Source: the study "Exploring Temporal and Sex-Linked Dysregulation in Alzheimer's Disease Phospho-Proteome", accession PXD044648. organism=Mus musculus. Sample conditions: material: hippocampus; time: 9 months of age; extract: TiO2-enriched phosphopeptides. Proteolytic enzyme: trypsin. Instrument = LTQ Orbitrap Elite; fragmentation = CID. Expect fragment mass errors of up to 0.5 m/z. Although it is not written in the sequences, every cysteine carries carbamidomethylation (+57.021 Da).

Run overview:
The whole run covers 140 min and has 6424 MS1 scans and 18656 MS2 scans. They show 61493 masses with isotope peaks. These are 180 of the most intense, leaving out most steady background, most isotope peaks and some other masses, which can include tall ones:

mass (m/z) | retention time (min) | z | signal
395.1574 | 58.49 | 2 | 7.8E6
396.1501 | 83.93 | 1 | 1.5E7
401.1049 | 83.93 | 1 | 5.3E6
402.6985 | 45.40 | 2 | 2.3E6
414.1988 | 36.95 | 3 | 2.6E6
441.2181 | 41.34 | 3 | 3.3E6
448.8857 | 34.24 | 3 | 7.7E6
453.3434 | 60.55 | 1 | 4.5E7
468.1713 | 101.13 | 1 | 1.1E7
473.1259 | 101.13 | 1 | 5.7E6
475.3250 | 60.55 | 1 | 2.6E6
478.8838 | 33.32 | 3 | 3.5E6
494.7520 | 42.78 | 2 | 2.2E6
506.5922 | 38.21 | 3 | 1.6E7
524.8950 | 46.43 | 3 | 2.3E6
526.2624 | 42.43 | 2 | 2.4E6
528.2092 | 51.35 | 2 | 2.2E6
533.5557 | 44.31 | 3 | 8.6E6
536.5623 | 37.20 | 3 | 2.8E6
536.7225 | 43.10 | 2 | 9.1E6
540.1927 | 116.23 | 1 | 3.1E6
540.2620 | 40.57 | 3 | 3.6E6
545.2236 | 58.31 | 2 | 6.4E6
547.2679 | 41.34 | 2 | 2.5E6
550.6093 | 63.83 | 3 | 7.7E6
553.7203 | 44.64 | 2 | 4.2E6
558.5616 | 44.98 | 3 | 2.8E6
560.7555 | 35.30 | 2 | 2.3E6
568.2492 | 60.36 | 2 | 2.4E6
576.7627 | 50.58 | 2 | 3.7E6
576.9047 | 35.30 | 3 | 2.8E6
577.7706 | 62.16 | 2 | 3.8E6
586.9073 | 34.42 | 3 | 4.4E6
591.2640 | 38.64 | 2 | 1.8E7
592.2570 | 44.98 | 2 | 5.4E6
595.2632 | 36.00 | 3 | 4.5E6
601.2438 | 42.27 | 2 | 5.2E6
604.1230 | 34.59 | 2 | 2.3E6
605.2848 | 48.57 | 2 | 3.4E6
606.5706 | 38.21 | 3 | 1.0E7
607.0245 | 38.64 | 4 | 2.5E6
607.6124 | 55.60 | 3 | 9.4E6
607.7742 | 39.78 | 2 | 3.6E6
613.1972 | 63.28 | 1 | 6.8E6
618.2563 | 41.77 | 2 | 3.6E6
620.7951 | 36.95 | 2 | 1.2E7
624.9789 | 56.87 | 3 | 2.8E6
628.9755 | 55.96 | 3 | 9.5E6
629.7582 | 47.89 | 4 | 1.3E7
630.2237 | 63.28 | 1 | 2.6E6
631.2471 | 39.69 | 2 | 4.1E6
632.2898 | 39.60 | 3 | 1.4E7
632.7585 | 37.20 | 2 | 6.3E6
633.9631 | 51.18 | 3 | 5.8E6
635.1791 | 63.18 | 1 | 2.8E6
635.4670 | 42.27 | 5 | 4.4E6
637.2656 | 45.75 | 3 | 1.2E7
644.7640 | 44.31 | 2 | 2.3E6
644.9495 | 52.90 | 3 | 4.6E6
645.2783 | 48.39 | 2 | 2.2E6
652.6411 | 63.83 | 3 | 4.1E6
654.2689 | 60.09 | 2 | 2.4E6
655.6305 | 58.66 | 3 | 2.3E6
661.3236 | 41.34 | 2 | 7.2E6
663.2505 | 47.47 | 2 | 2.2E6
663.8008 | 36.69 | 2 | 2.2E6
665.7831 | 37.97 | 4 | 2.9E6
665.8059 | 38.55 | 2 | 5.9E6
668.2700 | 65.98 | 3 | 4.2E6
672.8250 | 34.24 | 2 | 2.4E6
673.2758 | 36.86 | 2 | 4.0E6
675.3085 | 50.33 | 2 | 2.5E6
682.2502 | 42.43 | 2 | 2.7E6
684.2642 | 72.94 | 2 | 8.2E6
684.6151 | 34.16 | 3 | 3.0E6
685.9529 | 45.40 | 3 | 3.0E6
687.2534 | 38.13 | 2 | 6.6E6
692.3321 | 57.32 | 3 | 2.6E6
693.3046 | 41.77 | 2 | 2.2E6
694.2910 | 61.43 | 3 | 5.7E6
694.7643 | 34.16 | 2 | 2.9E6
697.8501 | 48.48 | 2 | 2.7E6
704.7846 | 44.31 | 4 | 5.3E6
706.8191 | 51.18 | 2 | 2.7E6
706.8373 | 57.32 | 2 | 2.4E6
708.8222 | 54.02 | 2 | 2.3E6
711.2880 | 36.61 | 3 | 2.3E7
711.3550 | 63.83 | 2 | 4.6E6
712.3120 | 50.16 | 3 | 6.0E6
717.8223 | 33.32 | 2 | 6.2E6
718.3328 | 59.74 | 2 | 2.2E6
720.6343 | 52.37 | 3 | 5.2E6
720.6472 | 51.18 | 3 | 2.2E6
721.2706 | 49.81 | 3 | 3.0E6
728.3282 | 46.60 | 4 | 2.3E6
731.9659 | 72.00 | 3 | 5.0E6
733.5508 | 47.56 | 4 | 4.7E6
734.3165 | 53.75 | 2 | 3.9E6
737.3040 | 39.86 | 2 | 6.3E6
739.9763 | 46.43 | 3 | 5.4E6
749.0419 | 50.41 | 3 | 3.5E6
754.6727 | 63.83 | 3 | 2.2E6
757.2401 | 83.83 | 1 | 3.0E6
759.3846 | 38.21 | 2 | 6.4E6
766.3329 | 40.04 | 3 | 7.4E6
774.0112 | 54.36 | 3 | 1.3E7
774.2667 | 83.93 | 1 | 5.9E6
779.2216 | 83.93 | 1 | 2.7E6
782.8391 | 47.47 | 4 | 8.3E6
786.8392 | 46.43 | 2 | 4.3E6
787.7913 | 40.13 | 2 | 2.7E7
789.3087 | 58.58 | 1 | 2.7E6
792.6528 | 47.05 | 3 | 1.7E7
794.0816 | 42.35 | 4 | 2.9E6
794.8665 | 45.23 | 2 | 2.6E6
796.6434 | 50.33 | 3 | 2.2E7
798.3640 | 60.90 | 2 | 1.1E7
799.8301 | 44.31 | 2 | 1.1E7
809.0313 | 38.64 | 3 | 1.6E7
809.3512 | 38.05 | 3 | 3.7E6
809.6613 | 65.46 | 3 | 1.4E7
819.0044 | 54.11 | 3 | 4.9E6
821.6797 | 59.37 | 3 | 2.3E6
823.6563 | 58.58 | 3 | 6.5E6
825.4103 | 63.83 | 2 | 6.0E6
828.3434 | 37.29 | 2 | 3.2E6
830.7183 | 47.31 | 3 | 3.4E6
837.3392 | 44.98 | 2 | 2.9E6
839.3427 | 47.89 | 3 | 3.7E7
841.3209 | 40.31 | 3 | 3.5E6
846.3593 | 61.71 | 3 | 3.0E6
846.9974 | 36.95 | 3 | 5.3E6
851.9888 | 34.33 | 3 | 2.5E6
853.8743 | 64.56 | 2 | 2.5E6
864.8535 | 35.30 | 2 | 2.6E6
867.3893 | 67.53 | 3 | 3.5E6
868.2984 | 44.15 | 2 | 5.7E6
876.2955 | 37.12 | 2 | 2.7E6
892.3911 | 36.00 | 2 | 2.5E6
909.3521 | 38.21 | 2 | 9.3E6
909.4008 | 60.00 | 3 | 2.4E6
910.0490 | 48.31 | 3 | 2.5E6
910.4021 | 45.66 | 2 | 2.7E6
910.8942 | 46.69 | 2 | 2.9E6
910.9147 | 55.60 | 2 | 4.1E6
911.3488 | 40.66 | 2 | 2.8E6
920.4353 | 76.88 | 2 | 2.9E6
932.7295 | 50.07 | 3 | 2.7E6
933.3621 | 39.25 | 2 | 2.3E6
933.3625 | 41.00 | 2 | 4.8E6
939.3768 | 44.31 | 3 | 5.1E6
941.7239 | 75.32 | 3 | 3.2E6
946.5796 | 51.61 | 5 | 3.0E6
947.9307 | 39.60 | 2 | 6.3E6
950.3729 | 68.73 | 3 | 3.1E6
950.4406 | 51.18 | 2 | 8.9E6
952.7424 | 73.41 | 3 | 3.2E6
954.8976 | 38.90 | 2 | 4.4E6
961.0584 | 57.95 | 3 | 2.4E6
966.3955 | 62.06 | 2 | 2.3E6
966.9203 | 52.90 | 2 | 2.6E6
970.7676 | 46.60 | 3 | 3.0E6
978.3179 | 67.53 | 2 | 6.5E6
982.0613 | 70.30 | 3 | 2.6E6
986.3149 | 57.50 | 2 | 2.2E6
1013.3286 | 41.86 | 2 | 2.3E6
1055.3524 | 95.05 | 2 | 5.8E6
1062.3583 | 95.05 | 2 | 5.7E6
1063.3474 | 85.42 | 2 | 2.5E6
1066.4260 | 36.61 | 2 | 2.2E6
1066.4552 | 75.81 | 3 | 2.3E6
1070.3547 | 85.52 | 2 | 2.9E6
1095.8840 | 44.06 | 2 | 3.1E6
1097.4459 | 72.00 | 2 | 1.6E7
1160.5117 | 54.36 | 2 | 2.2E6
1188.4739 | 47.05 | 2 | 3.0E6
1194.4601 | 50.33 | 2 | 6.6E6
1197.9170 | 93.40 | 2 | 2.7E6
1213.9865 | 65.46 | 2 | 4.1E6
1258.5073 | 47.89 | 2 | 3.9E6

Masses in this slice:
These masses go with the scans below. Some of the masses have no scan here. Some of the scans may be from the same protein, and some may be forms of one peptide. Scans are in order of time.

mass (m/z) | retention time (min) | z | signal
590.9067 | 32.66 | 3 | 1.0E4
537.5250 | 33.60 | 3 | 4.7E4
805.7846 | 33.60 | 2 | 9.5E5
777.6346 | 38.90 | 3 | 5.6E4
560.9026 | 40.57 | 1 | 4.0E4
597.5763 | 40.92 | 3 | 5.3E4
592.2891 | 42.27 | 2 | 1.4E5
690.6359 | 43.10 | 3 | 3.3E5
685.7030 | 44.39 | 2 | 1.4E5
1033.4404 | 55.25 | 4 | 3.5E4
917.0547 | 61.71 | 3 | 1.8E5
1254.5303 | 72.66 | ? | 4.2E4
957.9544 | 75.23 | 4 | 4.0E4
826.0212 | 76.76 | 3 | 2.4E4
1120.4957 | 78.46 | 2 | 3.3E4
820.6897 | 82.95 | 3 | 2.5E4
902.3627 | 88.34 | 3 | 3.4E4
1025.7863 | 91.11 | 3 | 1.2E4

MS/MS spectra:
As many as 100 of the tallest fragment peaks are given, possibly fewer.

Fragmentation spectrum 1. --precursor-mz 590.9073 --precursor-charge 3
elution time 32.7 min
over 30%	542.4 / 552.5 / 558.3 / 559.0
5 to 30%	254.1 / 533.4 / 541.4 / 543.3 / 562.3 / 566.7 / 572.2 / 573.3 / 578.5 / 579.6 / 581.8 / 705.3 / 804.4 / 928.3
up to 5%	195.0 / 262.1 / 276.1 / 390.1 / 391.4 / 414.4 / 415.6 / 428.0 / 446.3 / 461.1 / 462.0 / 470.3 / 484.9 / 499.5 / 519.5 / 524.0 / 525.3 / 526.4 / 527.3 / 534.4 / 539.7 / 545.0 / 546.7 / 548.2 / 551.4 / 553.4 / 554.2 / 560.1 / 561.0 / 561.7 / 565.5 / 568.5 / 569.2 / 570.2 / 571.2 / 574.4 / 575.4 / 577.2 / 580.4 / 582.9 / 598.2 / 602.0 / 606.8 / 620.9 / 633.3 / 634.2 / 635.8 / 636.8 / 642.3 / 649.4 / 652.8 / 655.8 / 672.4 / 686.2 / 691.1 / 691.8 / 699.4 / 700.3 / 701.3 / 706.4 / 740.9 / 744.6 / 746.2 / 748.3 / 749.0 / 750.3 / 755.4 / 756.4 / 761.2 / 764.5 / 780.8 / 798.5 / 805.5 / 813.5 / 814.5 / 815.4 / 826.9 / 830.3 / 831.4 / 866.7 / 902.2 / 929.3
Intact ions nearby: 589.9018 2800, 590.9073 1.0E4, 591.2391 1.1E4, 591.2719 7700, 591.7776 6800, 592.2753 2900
Peak assignments: 705.3 [y6] | 672.4 [y14++] | 655.8 [b14++] | 755.4 [b16++ +AQ] | 566.7 [y12-H3PO4++] | 484.9 [b12-H3PO4++] | 642.3 [b15-H3PO4++] | 542.4 [b6 or b13-H3PO4++]
Top candidate: ERAAGGGGGS(+79.97)GEDEAQSR 98%
From: Golgi phosphoprotein 3 (Golph3, Q9CRA5)

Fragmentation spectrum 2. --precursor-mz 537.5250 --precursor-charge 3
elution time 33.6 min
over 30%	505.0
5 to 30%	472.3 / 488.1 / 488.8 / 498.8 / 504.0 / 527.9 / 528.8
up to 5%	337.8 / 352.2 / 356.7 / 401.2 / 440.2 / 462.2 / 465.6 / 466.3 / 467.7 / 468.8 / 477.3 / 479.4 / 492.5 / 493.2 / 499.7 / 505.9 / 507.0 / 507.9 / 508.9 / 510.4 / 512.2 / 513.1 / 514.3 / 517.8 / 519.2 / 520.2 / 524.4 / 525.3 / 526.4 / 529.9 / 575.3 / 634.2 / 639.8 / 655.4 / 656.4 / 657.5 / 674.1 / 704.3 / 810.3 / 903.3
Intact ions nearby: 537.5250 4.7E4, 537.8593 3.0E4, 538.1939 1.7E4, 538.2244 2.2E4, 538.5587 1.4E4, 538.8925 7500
Peak assignments: 634.2 [y6] | 401.2 [y7++ +S(+79.97)] | 517.8 [b8++] | 575.3 [b9++ +D] | 704.3 [b11++ +EE] | 440.2 [b7-H3PO4++] | 526.4 [b9-H3PO4++] | 505.0 [precursor-H3PO4+++]
Top candidate: RVES(+79.97)EES(+79.97)GDEEGK 99%
From: Protein phosphatase 1 regulatory subunit 7 (Ppp1r7, Q3UM45)

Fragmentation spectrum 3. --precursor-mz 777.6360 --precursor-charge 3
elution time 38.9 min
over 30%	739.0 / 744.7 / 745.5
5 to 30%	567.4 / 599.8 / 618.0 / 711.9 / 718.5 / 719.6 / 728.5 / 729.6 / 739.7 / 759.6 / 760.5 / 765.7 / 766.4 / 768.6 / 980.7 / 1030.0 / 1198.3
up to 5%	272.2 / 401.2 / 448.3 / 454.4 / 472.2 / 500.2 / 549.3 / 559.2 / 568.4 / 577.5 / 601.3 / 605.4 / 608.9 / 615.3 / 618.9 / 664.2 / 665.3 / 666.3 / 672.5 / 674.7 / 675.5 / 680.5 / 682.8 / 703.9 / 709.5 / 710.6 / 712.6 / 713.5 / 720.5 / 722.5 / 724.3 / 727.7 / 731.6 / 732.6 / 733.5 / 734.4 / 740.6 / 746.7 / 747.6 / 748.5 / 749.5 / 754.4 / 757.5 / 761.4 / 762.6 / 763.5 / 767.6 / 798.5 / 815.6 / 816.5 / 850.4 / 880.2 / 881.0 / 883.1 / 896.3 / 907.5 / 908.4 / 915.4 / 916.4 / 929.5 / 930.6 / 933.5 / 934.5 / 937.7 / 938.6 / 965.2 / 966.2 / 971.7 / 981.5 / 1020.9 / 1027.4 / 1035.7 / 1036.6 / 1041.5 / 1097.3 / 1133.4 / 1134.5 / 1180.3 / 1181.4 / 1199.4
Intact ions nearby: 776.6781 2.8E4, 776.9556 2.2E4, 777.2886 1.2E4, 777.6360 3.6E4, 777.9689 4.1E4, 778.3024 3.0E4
Peak assignments: 448.3 [y4] | 664.2 [y6 +DT] | 1133.4 [y10] | 567.4 [y10++] | 618.0 [y11++ +T] | 718.5 [y13++ +SN] | 916.4 [y17++] | 615.3 [b5] | 1097.3 [b10] | 1198.3 [b11 +T] | 766.4 [y15-H2O++] | 1030.0 [b20-H3PO4++] | 744.7 [precursor-H3PO4+++] | 665.3 [y6 isotope] | 1134.5 [y10 isotope] | 1199.4 [b11 isotope]
Top candidate: LEEQDS(+79.97)GGSNTPEQDDTSEGR 55%; alternatively LEEQDSGGS(+79.97)NTPEQDDTSEGR 40%
From: Microtubule-associated serine/threonine-protein kinase 1 (Mast1, Q9R1L5)

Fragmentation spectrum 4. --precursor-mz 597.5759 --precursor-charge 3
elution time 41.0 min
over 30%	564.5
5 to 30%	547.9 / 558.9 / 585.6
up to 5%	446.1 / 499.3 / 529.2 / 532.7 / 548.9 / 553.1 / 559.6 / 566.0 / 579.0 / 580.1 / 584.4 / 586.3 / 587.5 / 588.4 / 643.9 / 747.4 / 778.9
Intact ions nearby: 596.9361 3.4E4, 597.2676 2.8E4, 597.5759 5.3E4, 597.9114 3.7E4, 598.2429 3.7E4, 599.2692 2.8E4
Peak assignments: 588.4 [b6-H2O] | 558.9 [b11-H3PO4++] | 564.5 [precursor-H3PO4+++]
Top candidate: SENSSTQSS(+79.97)PEMPTTK 35%; alternatively SENSSTQS(+79.97)SPEMPTTK 10%
From: Rap1 GTPase-activating protein 1 (Rap1gap, A2ALS5), if the peptide is right

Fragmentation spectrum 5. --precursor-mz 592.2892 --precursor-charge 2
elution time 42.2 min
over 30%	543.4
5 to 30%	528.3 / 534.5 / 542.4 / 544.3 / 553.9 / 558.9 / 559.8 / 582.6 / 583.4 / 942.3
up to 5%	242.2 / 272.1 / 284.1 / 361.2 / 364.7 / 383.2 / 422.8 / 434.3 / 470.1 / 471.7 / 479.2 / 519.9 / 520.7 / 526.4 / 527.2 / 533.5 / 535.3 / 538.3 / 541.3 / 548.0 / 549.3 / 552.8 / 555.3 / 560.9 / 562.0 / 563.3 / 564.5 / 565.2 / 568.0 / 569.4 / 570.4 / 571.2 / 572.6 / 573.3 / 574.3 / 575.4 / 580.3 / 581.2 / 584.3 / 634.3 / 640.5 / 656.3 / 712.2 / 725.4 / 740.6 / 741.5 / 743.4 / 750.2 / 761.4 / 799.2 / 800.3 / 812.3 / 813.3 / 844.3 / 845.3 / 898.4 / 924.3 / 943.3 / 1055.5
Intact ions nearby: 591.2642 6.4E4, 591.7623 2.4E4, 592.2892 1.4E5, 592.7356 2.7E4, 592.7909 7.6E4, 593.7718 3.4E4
Peak assignments: 528.3 [y4] | 942.3 [y8] | 471.7 [y8++] | 527.2 [b5] | 422.8 [y8-H3PO4++] | 543.4 [precursor-H3PO4++] | 583.4 [precursor-H2O++] | 943.3 [y8 isotope]
Top candidate: KLPTSESS(+79.97)VR 50%; alternatively KLPTSES(+79.97)SVR 45%
From: Gap junction gamma-3 protein (Gjc3, Q921C1)

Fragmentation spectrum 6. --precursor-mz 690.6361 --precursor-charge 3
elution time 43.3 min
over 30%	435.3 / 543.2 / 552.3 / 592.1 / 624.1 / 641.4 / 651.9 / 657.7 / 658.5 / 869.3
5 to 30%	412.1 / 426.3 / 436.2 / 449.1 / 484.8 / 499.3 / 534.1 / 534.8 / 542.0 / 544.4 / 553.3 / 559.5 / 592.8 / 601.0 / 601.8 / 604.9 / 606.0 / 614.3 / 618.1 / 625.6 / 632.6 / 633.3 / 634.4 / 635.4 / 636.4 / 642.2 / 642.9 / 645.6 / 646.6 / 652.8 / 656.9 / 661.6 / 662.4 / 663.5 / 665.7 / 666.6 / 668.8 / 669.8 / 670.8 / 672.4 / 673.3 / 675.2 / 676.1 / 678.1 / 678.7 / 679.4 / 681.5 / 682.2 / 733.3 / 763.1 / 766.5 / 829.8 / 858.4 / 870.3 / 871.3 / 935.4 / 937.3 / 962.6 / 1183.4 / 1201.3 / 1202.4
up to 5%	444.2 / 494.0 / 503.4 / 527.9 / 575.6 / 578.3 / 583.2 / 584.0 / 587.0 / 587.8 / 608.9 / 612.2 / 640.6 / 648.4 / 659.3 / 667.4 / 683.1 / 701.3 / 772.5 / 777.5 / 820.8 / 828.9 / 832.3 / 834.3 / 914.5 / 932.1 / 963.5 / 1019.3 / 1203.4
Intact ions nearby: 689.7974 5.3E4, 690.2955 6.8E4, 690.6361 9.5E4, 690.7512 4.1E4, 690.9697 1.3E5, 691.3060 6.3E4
Peak assignments: 499.3 [y5] | 614.3 [y6 +D] | 701.3 [y7 +S] | 772.5 [y8 +A] | 869.3 [y9 +P] | 435.3 [y9++] | 484.8 [y10++ +V] | 766.5 [y15++] | 1201.3 [b10] | 601.0 [b11-H3PO4++ or b10++] | 829.8 [b15++ or b16-H3PO4++] | 657.7 [precursor-H3PO4+++] | 870.3 [y9 isotope] | 1202.4 [b10 isotope]
Top candidate: RSS(+79.97)QPS(+79.97)PTTVPASDSPPAK 30%; alternatively RS(+79.97)SQPS(+79.97)PTTVPASDSPPAK 30%; alternatively RSSQPS(+79.97)PT(+79.97)TVPASDSPPAK 20%
From: MAP7 domain-containing protein 1 (Map7d1, A2AJI0), if the peptide is right

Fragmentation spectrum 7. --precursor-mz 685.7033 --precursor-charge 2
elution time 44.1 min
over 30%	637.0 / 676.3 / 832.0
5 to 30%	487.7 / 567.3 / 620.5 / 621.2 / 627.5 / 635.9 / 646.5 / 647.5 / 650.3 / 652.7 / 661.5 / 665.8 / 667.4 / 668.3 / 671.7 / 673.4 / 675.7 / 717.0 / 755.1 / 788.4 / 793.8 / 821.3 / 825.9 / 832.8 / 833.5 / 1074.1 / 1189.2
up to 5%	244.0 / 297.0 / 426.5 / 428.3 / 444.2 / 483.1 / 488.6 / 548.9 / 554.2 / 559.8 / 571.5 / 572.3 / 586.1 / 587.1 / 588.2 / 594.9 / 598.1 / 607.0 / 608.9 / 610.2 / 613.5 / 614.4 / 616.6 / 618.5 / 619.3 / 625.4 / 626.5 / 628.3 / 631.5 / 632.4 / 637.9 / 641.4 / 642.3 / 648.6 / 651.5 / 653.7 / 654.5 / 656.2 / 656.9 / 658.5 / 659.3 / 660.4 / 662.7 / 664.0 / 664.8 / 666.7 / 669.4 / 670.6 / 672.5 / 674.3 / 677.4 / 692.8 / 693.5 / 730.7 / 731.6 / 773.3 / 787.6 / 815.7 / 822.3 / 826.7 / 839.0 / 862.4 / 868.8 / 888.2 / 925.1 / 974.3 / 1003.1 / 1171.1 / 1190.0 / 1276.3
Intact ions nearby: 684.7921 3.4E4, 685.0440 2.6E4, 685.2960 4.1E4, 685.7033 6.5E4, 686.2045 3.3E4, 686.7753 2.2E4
Peak assignments: 297.0 [y2 +DY] | 598.1 [y5 +DDA] | 773.3 [b6] | 888.2 [b7 +D] | 1074.1 [b9 +DA] | 1189.2 [b10 +D] | 755.1 [b6-H2O] | 637.0 [precursor-H3PO4++] | 676.3 [precursor-H2O++] | 1190.0 [b10 isotope]
Top candidate: VM(+15.99)DS(+79.97)DEDDADY 98%
From: Programmed cell death protein 5 (Pdcd5, P56812)

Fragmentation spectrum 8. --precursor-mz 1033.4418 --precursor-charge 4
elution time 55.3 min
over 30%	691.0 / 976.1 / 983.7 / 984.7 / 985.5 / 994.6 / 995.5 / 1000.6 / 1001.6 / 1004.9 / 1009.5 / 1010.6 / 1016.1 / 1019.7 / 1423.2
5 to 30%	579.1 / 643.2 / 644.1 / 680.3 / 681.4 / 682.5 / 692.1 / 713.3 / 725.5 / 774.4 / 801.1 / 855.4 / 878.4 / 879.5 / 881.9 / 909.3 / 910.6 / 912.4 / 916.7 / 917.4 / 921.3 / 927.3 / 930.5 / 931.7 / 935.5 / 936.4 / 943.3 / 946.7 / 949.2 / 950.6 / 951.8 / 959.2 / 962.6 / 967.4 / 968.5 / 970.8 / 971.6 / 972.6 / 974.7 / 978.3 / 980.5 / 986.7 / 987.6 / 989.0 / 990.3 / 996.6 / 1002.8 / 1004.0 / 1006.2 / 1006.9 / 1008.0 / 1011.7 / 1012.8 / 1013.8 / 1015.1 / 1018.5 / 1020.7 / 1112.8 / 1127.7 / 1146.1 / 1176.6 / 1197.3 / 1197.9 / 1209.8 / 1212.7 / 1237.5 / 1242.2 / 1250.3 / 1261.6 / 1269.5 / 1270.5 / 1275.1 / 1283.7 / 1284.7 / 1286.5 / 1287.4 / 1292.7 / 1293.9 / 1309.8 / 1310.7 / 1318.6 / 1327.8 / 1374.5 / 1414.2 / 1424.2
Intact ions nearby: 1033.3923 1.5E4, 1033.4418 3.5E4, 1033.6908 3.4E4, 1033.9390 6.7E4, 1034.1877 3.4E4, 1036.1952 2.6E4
Peak assignments: 680.3 [y6] | 1019.7 [y9 +PEL] | 1283.7 [y11 +PS(+79.97)] | 691.0 [y12++ +P] | 1197.3 [y21++] | 1310.7 [y23++ +VQ] | 1423.2 [y25++ +PQ] | 713.3 [b6] | 1000.6 [b9 +SEA] | 1286.5 [b12 +GTQ] | 978.3 [b18++] | 1292.7 [b24++] | 972.6 [a9] | 1001.6 [b9 isotope] | 1020.7 [y9 isotope] | 1284.7 [y11 isotope] | 1287.4 [b12 isotope]
Top candidate: NIQQDNSEAGTQPQVQTDGQQTSQS(+79.97)PPS(+79.97)PELTSEESK 80%
From: Heat shock protein 105 kDa (Hsph1, Q61699), if the peptide is right

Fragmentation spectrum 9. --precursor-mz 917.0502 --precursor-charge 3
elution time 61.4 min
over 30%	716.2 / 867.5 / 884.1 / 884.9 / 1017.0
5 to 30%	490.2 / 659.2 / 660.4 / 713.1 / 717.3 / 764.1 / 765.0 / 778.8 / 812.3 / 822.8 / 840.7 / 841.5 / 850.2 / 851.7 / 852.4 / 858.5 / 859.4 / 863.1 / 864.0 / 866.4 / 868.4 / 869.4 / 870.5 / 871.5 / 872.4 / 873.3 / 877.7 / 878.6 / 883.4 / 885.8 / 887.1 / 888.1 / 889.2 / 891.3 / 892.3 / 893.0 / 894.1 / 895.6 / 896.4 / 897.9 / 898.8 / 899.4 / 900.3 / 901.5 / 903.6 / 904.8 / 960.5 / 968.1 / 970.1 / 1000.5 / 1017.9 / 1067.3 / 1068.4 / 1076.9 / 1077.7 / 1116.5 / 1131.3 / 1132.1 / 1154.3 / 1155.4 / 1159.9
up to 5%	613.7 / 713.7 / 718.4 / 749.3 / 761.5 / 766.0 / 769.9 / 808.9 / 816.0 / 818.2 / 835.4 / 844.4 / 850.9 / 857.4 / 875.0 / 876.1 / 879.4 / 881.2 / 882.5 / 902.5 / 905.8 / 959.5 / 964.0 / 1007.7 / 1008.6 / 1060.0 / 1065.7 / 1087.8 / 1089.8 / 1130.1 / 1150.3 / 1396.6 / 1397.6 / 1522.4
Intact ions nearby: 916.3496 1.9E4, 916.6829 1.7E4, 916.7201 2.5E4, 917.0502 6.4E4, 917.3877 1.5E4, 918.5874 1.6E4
Peak assignments: 490.2 [y4] | 716.2 [y6 +PE] | 840.7 [y16++] | 1076.9 [y21++] | 1159.9 [y22++ +S(+79.97)] | 1068.4 [b10] | 1522.4 [b15] | 1017.0 [b20++] | 892.3 [b8-H2O] | 883.4 [b9-H3PO4] | 1154.3 [b12-H3PO4] | 968.1 [b20-H3PO4++] | 884.1 [precursor-H3PO4+++] | 717.3 [y6 isotope] | 1155.4 [b12-H3PO4 isotope]
Top candidate: DGEQS(+79.97)PSEASPSAQAGPENIPEPMSR isolated at M+1 80%
From: Trafficking protein particle complex subunit 12 (Trappc12, Q8K2L8), if the peptide is right

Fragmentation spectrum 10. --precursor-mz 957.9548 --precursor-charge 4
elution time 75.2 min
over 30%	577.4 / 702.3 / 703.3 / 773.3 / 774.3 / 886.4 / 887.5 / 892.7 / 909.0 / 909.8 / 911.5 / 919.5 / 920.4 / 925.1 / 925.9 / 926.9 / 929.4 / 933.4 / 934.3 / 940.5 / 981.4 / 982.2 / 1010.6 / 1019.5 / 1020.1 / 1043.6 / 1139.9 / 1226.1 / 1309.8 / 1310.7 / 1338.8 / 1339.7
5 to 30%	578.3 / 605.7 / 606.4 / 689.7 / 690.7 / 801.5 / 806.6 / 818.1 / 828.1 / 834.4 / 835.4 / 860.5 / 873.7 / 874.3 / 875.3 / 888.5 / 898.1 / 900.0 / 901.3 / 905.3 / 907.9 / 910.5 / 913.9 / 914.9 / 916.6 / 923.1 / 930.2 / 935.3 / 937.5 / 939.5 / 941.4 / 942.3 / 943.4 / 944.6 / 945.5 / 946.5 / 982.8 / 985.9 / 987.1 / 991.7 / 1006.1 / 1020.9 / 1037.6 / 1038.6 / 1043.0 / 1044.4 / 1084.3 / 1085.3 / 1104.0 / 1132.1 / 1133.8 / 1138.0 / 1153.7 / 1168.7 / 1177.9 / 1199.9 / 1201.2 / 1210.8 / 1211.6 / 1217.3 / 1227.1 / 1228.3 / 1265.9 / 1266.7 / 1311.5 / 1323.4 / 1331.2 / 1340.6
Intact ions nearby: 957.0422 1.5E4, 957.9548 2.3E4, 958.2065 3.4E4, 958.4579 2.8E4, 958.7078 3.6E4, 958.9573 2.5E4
Peak assignments: 702.3 [y6] | 773.3 [y7 +A] | 886.4 [y8 +I] | 1153.7 [y11 +PVA] | 1210.8 [y12 +G] | 919.5 [b8] | 985.9 [b17++] | 1226.1 [b21++] | 1338.8 [b24++ +PAG] | 933.4 [precursor-H3PO4++++] | 703.3 [y6 isotope] | 774.3 [y7 isotope]
Top candidate: VEAIPNS(+79.97)KSEEETS(+79.97)PLVTHQNPAGPVAIAPELESK 60%; alternatively VEAIPNSKS(+79.97)EEETS(+79.97)PLVTHQNPAGPVAIAPELESK 15%; alternatively VEAIPNS(+79.97)KSEEET(+79.97)SPLVTHQNPAGPVAIAPELESK 5%; alternatively VEAIPNSKSEEET(+79.97)S(+79.97)PLVTHQNPAGPVAIAPELESK 5%
From: Neutral amino acid transporter A (Slc1a4, O35874)

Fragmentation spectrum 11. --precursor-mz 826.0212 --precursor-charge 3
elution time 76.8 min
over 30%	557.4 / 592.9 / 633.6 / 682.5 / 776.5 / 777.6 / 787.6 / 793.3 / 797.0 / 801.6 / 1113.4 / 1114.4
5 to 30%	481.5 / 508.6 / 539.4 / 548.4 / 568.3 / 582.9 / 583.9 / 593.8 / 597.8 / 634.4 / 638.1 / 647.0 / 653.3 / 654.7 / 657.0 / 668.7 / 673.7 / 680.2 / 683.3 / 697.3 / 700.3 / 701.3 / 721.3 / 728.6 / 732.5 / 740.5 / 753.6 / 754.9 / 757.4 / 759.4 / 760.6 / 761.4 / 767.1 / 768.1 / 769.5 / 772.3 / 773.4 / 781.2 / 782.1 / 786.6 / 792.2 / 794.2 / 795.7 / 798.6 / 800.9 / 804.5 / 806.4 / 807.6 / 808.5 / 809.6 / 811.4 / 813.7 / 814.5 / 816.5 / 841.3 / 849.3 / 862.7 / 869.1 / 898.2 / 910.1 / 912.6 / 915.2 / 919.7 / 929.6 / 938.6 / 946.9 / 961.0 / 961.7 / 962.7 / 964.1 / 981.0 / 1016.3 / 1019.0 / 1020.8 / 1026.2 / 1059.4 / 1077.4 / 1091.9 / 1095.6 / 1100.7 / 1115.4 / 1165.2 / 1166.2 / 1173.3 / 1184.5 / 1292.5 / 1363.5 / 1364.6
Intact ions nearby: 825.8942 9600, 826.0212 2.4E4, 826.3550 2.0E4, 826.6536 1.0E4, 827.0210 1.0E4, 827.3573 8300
Peak assignments: 653.3 [y5] | 768.1 [y6 +D] | 915.2 [y7 +M(+15.99)] | 1016.3 [y8 +T] | 1113.4 [y9 +P] | 557.4 [y9++] | 1184.5 [y10 +A] | 592.9 [y10++] | 657.0 [y11++ +Q] | 700.3 [y12++ +S] | 814.5 [y14++ +DL] | 849.3 [b6] | 1077.4 [b8 +DL] | 539.4 [b8++] | 582.9 [b9++ +S] | 1292.5 [b10 +Q] | 647.0 [b10++] | 1363.5 [b11 +A] | 682.5 [b11++] | 781.2 [b13++ +PT] | 912.6 [b15++ +M(+15.99)D] | 898.2 [y7-NH3] | 1059.4 [b8-H2O] | 597.8 [b10-H3PO4++] | 633.6 [b11-H3PO4++] | 732.5 [b13-H3PO4++] | 946.9 [b16-H3PO4++] | 1091.9 [b18-H2O++] | 793.3 [precursor-H3PO4+++] | 1114.4 [y9 isotope] | 1364.6 [b11 isotope]
Top candidate: RLS(+79.97)PWEDLSQAPTM(+15.99)DS(+79.97)PLEK 99%
From: Phospholipid phosphatase-related protein type 2 (Plppr2, Q8VCY8)

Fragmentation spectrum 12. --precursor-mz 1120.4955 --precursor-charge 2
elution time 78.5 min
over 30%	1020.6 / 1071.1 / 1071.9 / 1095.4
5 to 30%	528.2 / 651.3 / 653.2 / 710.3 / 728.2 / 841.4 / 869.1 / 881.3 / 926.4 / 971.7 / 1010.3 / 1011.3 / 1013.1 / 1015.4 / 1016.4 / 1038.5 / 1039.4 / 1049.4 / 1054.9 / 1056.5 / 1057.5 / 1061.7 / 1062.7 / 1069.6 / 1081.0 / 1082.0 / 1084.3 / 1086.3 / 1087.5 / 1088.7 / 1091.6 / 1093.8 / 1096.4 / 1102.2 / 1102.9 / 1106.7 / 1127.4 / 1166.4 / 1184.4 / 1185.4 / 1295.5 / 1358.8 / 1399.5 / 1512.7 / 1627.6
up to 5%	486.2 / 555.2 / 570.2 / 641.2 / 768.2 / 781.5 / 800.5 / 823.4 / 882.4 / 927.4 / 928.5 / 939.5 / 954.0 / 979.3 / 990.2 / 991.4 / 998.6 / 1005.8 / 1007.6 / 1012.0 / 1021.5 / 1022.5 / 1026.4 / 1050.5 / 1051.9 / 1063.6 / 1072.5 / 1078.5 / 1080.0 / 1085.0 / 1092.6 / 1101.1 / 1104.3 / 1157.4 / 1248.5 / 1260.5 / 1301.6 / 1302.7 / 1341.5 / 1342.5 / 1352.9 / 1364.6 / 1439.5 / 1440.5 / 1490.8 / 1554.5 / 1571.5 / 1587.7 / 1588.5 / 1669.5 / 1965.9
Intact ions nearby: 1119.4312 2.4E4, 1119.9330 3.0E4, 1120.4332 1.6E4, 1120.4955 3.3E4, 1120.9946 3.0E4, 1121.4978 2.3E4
Compared with scan 11, this peptide measures about 236.07 Da lighter. Shared peaks include scan 11's y5, y6, y8 and y10. Moved by the same mass: that scan's b8 to 841.4 (b7 here), b10 to 1056.5 (b9 here), b11 to 1127.4 (b10 here).
Peak assignments: 486.2 [y4] | 653.2 [y5 +S(+79.97)] | 768.2 [y6 +D] | 1016.4 [y8 +TM(+15.99)] | 1184.4 [y10 +AP] | 1399.5 [y12 +SQ] | 1512.7 [y13 +L] | 1627.6 [y14 +D] | 1020.6 [y17++ +PWE] | 728.2 [b6] | 841.4 [b7 +L] | 1056.5 [b9 +SQ] | 1127.4 [b10 +A] | 1587.7 [b14] | 555.2 [y5-H3PO4] | 1015.4 [y9-H3PO4] | 1095.4 [y9-H2O] | 1166.4 [y10-H2O] | 1295.5 [y11-NH3] | 1301.6 [y12-H3PO4] | 1011.3 [y17-H2O++] | 710.3 [b6-H2O] | 823.4 [b7-H2O] | 1038.5 [b9-H2O] | 971.7 [y17-H3PO4++ or y16++] | 1071.1 [precursor-H3PO4++] | 1057.5 [b9 isotope] | 1185.4 [y10 isotope] | 1302.7 [y12-H3PO4 isotope] | 1588.5 [b14 isotope]
Top candidate: LSPWEDLSQAPTM(+15.99)DS(+79.97)PLEK 99%
From: Phospholipid phosphatase-related protein type 2 (Plppr2, Q8VCY8)

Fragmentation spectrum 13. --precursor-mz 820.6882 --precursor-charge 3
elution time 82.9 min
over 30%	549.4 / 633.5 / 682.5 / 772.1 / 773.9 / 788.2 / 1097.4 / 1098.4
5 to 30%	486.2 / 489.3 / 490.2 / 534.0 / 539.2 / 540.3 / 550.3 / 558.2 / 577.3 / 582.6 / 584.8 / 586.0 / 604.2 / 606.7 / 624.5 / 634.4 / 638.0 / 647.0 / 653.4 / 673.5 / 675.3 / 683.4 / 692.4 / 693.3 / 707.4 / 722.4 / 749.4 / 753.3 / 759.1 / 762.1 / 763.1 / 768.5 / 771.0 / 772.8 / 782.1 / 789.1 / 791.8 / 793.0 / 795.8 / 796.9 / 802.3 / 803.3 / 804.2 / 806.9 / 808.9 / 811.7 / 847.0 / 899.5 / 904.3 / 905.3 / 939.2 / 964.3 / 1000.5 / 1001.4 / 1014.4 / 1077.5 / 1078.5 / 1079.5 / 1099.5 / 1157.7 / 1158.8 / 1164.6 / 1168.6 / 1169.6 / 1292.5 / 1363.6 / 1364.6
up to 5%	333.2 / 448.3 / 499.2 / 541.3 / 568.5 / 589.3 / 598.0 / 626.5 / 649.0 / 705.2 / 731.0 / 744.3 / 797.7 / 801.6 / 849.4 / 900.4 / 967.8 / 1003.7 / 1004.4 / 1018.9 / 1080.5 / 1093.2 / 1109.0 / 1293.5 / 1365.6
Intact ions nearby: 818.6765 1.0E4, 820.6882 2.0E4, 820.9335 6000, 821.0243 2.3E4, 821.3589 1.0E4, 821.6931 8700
Relative to scan 11, this peptide measures about 16.00 Da lighter. Recurring here: scan 11's b8, b9++, b10, b10++, b11, b11++, y5 and y6. Moved by the same mass, divided by the ion's charge: scan 11's b15++ to 904.3, y7 to 899.5, y8 to 1000.5, y9 to 1097.4, y9++ to 549.4.
Peak assignments: 486.2 [y4] | 653.4 [y5 +S(+79.97)] | 768.5 [y6 +D] | 899.5 [y7 +M] | 1000.5 [y8 +T] | 1097.4 [y9 +P] | 549.4 [y9++] | 1168.6 [y10 +A] | 584.8 [y10++] | 649.0 [y11++ +Q] | 692.4 [y12++ +S] | 849.4 [b6] | 964.3 [b7 +D] | 1077.5 [b8 +L] | 1164.6 [b9 +S] | 582.6 [b9++] | 1292.5 [b10 +Q] | 647.0 [b10++] | 1363.6 [b11 +A] | 682.5 [b11++] | 731.0 [b12++ +P] | 847.0 [b14++ +TM] | 904.3 [b15++ +D] | 1157.7 [b19++] | 1079.5 [y9-H2O] | 490.2 [b8-H3PO4++] | 598.0 [b10-H3PO4++] | 638.0 [b10-H2O++] | 633.5 [b11-H3PO4++] | 673.5 [b11-H2O++] | 772.8 [b13-NH3++ or b13-H2O++] | 788.2 [precursor-H3PO4+++] | 900.4 [y7 isotope] | 1078.5 [b8 isotope] | 1080.5 [y9-H2O isotope] | 1098.4 [y9 isotope] | 1293.5 [b10 isotope] | 1364.6 [b11 isotope]
Top candidate: RLS(+79.97)PWEDLSQAPTMDS(+79.97)PLEK 98%
From: Phospholipid phosphatase-related protein type 2 (Plppr2, Q8VCY8)

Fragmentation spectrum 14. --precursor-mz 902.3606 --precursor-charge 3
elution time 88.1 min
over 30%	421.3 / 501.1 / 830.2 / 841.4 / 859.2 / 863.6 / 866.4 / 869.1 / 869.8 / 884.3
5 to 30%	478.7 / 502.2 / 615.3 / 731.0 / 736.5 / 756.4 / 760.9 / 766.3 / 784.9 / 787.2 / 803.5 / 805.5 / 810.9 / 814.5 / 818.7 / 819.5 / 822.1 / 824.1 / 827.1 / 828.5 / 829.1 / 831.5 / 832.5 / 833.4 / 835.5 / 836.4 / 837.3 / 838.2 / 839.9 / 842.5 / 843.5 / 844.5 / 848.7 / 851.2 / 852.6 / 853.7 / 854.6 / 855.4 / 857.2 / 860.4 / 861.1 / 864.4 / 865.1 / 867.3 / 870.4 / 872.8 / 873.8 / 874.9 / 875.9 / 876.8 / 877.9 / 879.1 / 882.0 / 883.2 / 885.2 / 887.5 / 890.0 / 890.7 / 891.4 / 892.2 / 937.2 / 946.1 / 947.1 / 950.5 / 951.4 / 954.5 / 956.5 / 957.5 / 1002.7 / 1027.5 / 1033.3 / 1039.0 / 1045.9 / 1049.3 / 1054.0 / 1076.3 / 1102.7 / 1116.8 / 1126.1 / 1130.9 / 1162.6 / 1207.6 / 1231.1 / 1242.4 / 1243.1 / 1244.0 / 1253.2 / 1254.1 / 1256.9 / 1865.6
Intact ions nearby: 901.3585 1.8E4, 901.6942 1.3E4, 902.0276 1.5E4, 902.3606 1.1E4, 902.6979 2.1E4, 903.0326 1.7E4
Peak assignments: 501.1 [y5] | 615.3 [y6 +N] | 841.4 [y8 +PE] | 421.3 [y8++] | 956.5 [y9 +D] | 478.7 [y9++] | 1027.5 [y10 +A] | 937.2 [y18++] | 1253.2 [y24++] | 839.9 [b16++] | 1045.9 [b20++] | 866.4 [b17-H2O++] | 884.3 [b18-H3PO4++] | 1054.0 [b21-H3PO4++] | 1130.9 [b23-H3PO4++] | 1256.9 [b25-H2O++] | 869.8 [precursor-H3PO4+++] | 502.2 [y5 isotope] | 842.5 [y8 isotope] | 957.5 [y9 isotope]
Top candidate: (+42.01)-ASPGSGFWS(+79.97)FGSEDGSADPENPGTAR 65%; alternatively (+42.01)-ASPGSGFWSFGS(+79.97)EDGSADPENPGTAR 10%; alternatively (+42.01)-AS(+79.97)PGSGFWSFGSEDGSADPENPGTAR 5%; alternatively (+42.01)-ASPGSGFWSFGSEDGS(+79.97)ADPENPGTAR 5%
From: Glutamate decarboxylase 2 (Gad2, P48320)

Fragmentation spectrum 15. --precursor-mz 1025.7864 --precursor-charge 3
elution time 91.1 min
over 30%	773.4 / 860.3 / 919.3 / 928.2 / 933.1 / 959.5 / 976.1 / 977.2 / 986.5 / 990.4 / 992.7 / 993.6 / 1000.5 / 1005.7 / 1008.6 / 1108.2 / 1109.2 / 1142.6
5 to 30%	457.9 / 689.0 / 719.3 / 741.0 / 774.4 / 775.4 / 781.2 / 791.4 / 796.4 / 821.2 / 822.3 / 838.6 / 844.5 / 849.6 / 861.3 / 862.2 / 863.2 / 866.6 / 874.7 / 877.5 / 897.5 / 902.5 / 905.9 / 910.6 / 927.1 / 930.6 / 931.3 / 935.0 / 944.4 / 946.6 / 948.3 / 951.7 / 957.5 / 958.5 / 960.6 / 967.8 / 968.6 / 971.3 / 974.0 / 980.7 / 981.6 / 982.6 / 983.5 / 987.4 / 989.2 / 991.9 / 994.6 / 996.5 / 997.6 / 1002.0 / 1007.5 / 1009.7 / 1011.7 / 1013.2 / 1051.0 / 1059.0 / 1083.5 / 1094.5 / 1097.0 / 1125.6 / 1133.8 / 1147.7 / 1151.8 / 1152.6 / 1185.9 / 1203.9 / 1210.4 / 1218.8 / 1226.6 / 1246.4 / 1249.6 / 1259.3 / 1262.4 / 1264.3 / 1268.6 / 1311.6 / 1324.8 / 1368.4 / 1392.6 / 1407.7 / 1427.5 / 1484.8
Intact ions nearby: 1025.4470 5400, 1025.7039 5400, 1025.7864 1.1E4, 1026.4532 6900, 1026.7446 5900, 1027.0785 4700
Peak assignments: 773.4 [y8] | 860.3 [y9 +S] | 959.5 [y10 +V] | 781.2 [y15++] | 1002.0 [b18++] | 1108.2 [b20++ +LV] | 1264.3 [b23++ +SPQ] | 1142.6 [b21-H2O++ or y12-NH3] | 992.7 [precursor-H3PO4+++] | 774.4 [y8 isotope] | 861.3 [y9 isotope] | 960.6 [y10 isotope]
Top candidate: IYIDS(+79.97)PTNTSISAAS(+79.97)FSSLVSPQGGDGSR isolated at M+1 10%; alternatively IYIDS(+79.97)PTNTSIS(+79.97)AASFSSLVSPQGGDGSR isolated at M+1 10%; alternatively IYIDSPTNTSIS(+79.97)AAS(+79.97)FSSLVSPQGGDGSR isolated at M+1 10%; alternatively IYIDSPTNTS(+79.97)ISAAS(+79.97)FSSLVSPQGGDGSR isolated at M+1 10%
From: Sphingomyelin phosphodiesterase 3 (Smpd3, Q9JJY3), if the peptide is right

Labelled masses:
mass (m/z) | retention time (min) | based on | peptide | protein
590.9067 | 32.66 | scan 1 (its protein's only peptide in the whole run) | ERAAGGGGGS(+79.97)GEDEAQSR | Golph3 (rests on one peptide)
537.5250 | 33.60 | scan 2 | RVES(+79.97)EES(+79.97)GDEEGK | Ppp1r7
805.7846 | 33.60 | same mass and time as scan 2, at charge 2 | RVES(+79.97)EES(+79.97)GDEEGK | Ppp1r7
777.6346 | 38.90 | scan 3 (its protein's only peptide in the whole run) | LEEQDS(+79.97)GGSNTPEQDDTSEGR (site uncertain) | Mast1 (rests on one peptide)
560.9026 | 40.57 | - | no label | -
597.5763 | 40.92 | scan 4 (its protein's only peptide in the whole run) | SENSSTQSS(+79.97)PEMPTTK (only a guess) | Rap1gap, if the peptide is right (rests on one peptide)
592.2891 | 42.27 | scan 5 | KLPTSESS(+79.97)VR (site uncertain) | Gjc3
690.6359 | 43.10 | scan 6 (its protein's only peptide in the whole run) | RSS(+79.97)QPS(+79.97)PTTVPASDSPPAK (only a guess) | Map7d1, if the peptide is right (rests on one peptide)
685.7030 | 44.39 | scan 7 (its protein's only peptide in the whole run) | VM(+15.99)DS(+79.97)DEDDADY | Pdcd5 (rests on one peptide)
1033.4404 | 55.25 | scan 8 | NIQQDNSEAGTQPQVQTDGQQTSQS(+79.97)PPS(+79.97)PELTSEESK (uncertain) | Hsph1, if the peptide is right
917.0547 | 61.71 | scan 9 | DGEQS(+79.97)PSEASPSAQAGPENIPEPMSR isolated at M+1 (uncertain) | Trappc12, if the peptide is right
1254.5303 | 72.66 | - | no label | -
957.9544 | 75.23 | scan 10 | VEAIPNS(+79.97)KSEEETS(+79.97)PLVTHQNPAGPVAIAPELESK (site uncertain) | Slc1a4
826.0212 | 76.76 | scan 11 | RLS(+79.97)PWEDLSQAPTM(+15.99)DS(+79.97)PLEK | Plppr2
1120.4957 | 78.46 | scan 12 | LSPWEDLSQAPTM(+15.99)DS(+79.97)PLEK | Plppr2
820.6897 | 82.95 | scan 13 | RLS(+79.97)PWEDLSQAPTMDS(+79.97)PLEK | Plppr2
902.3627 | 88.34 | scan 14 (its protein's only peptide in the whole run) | (+42.01)-ASPGSGFWS(+79.97)FGSEDGSADPENPGTAR (site uncertain) | Gad2 (rests on one peptide)
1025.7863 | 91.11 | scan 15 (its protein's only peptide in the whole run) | IYIDS(+79.97)PTNTSISAAS(+79.97)FSSLVSPQGGDGSR isolated at M+1 (only a guess) | Smpd3, if the peptide is right (rests on one peptide)

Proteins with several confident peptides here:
- Scans 11, 12 and 13: 2 peptides of Phospholipid phosphatase-related protein type 2 (Plppr2, Q8VCY8). These scans cover residues 297-316 of its 343 residues.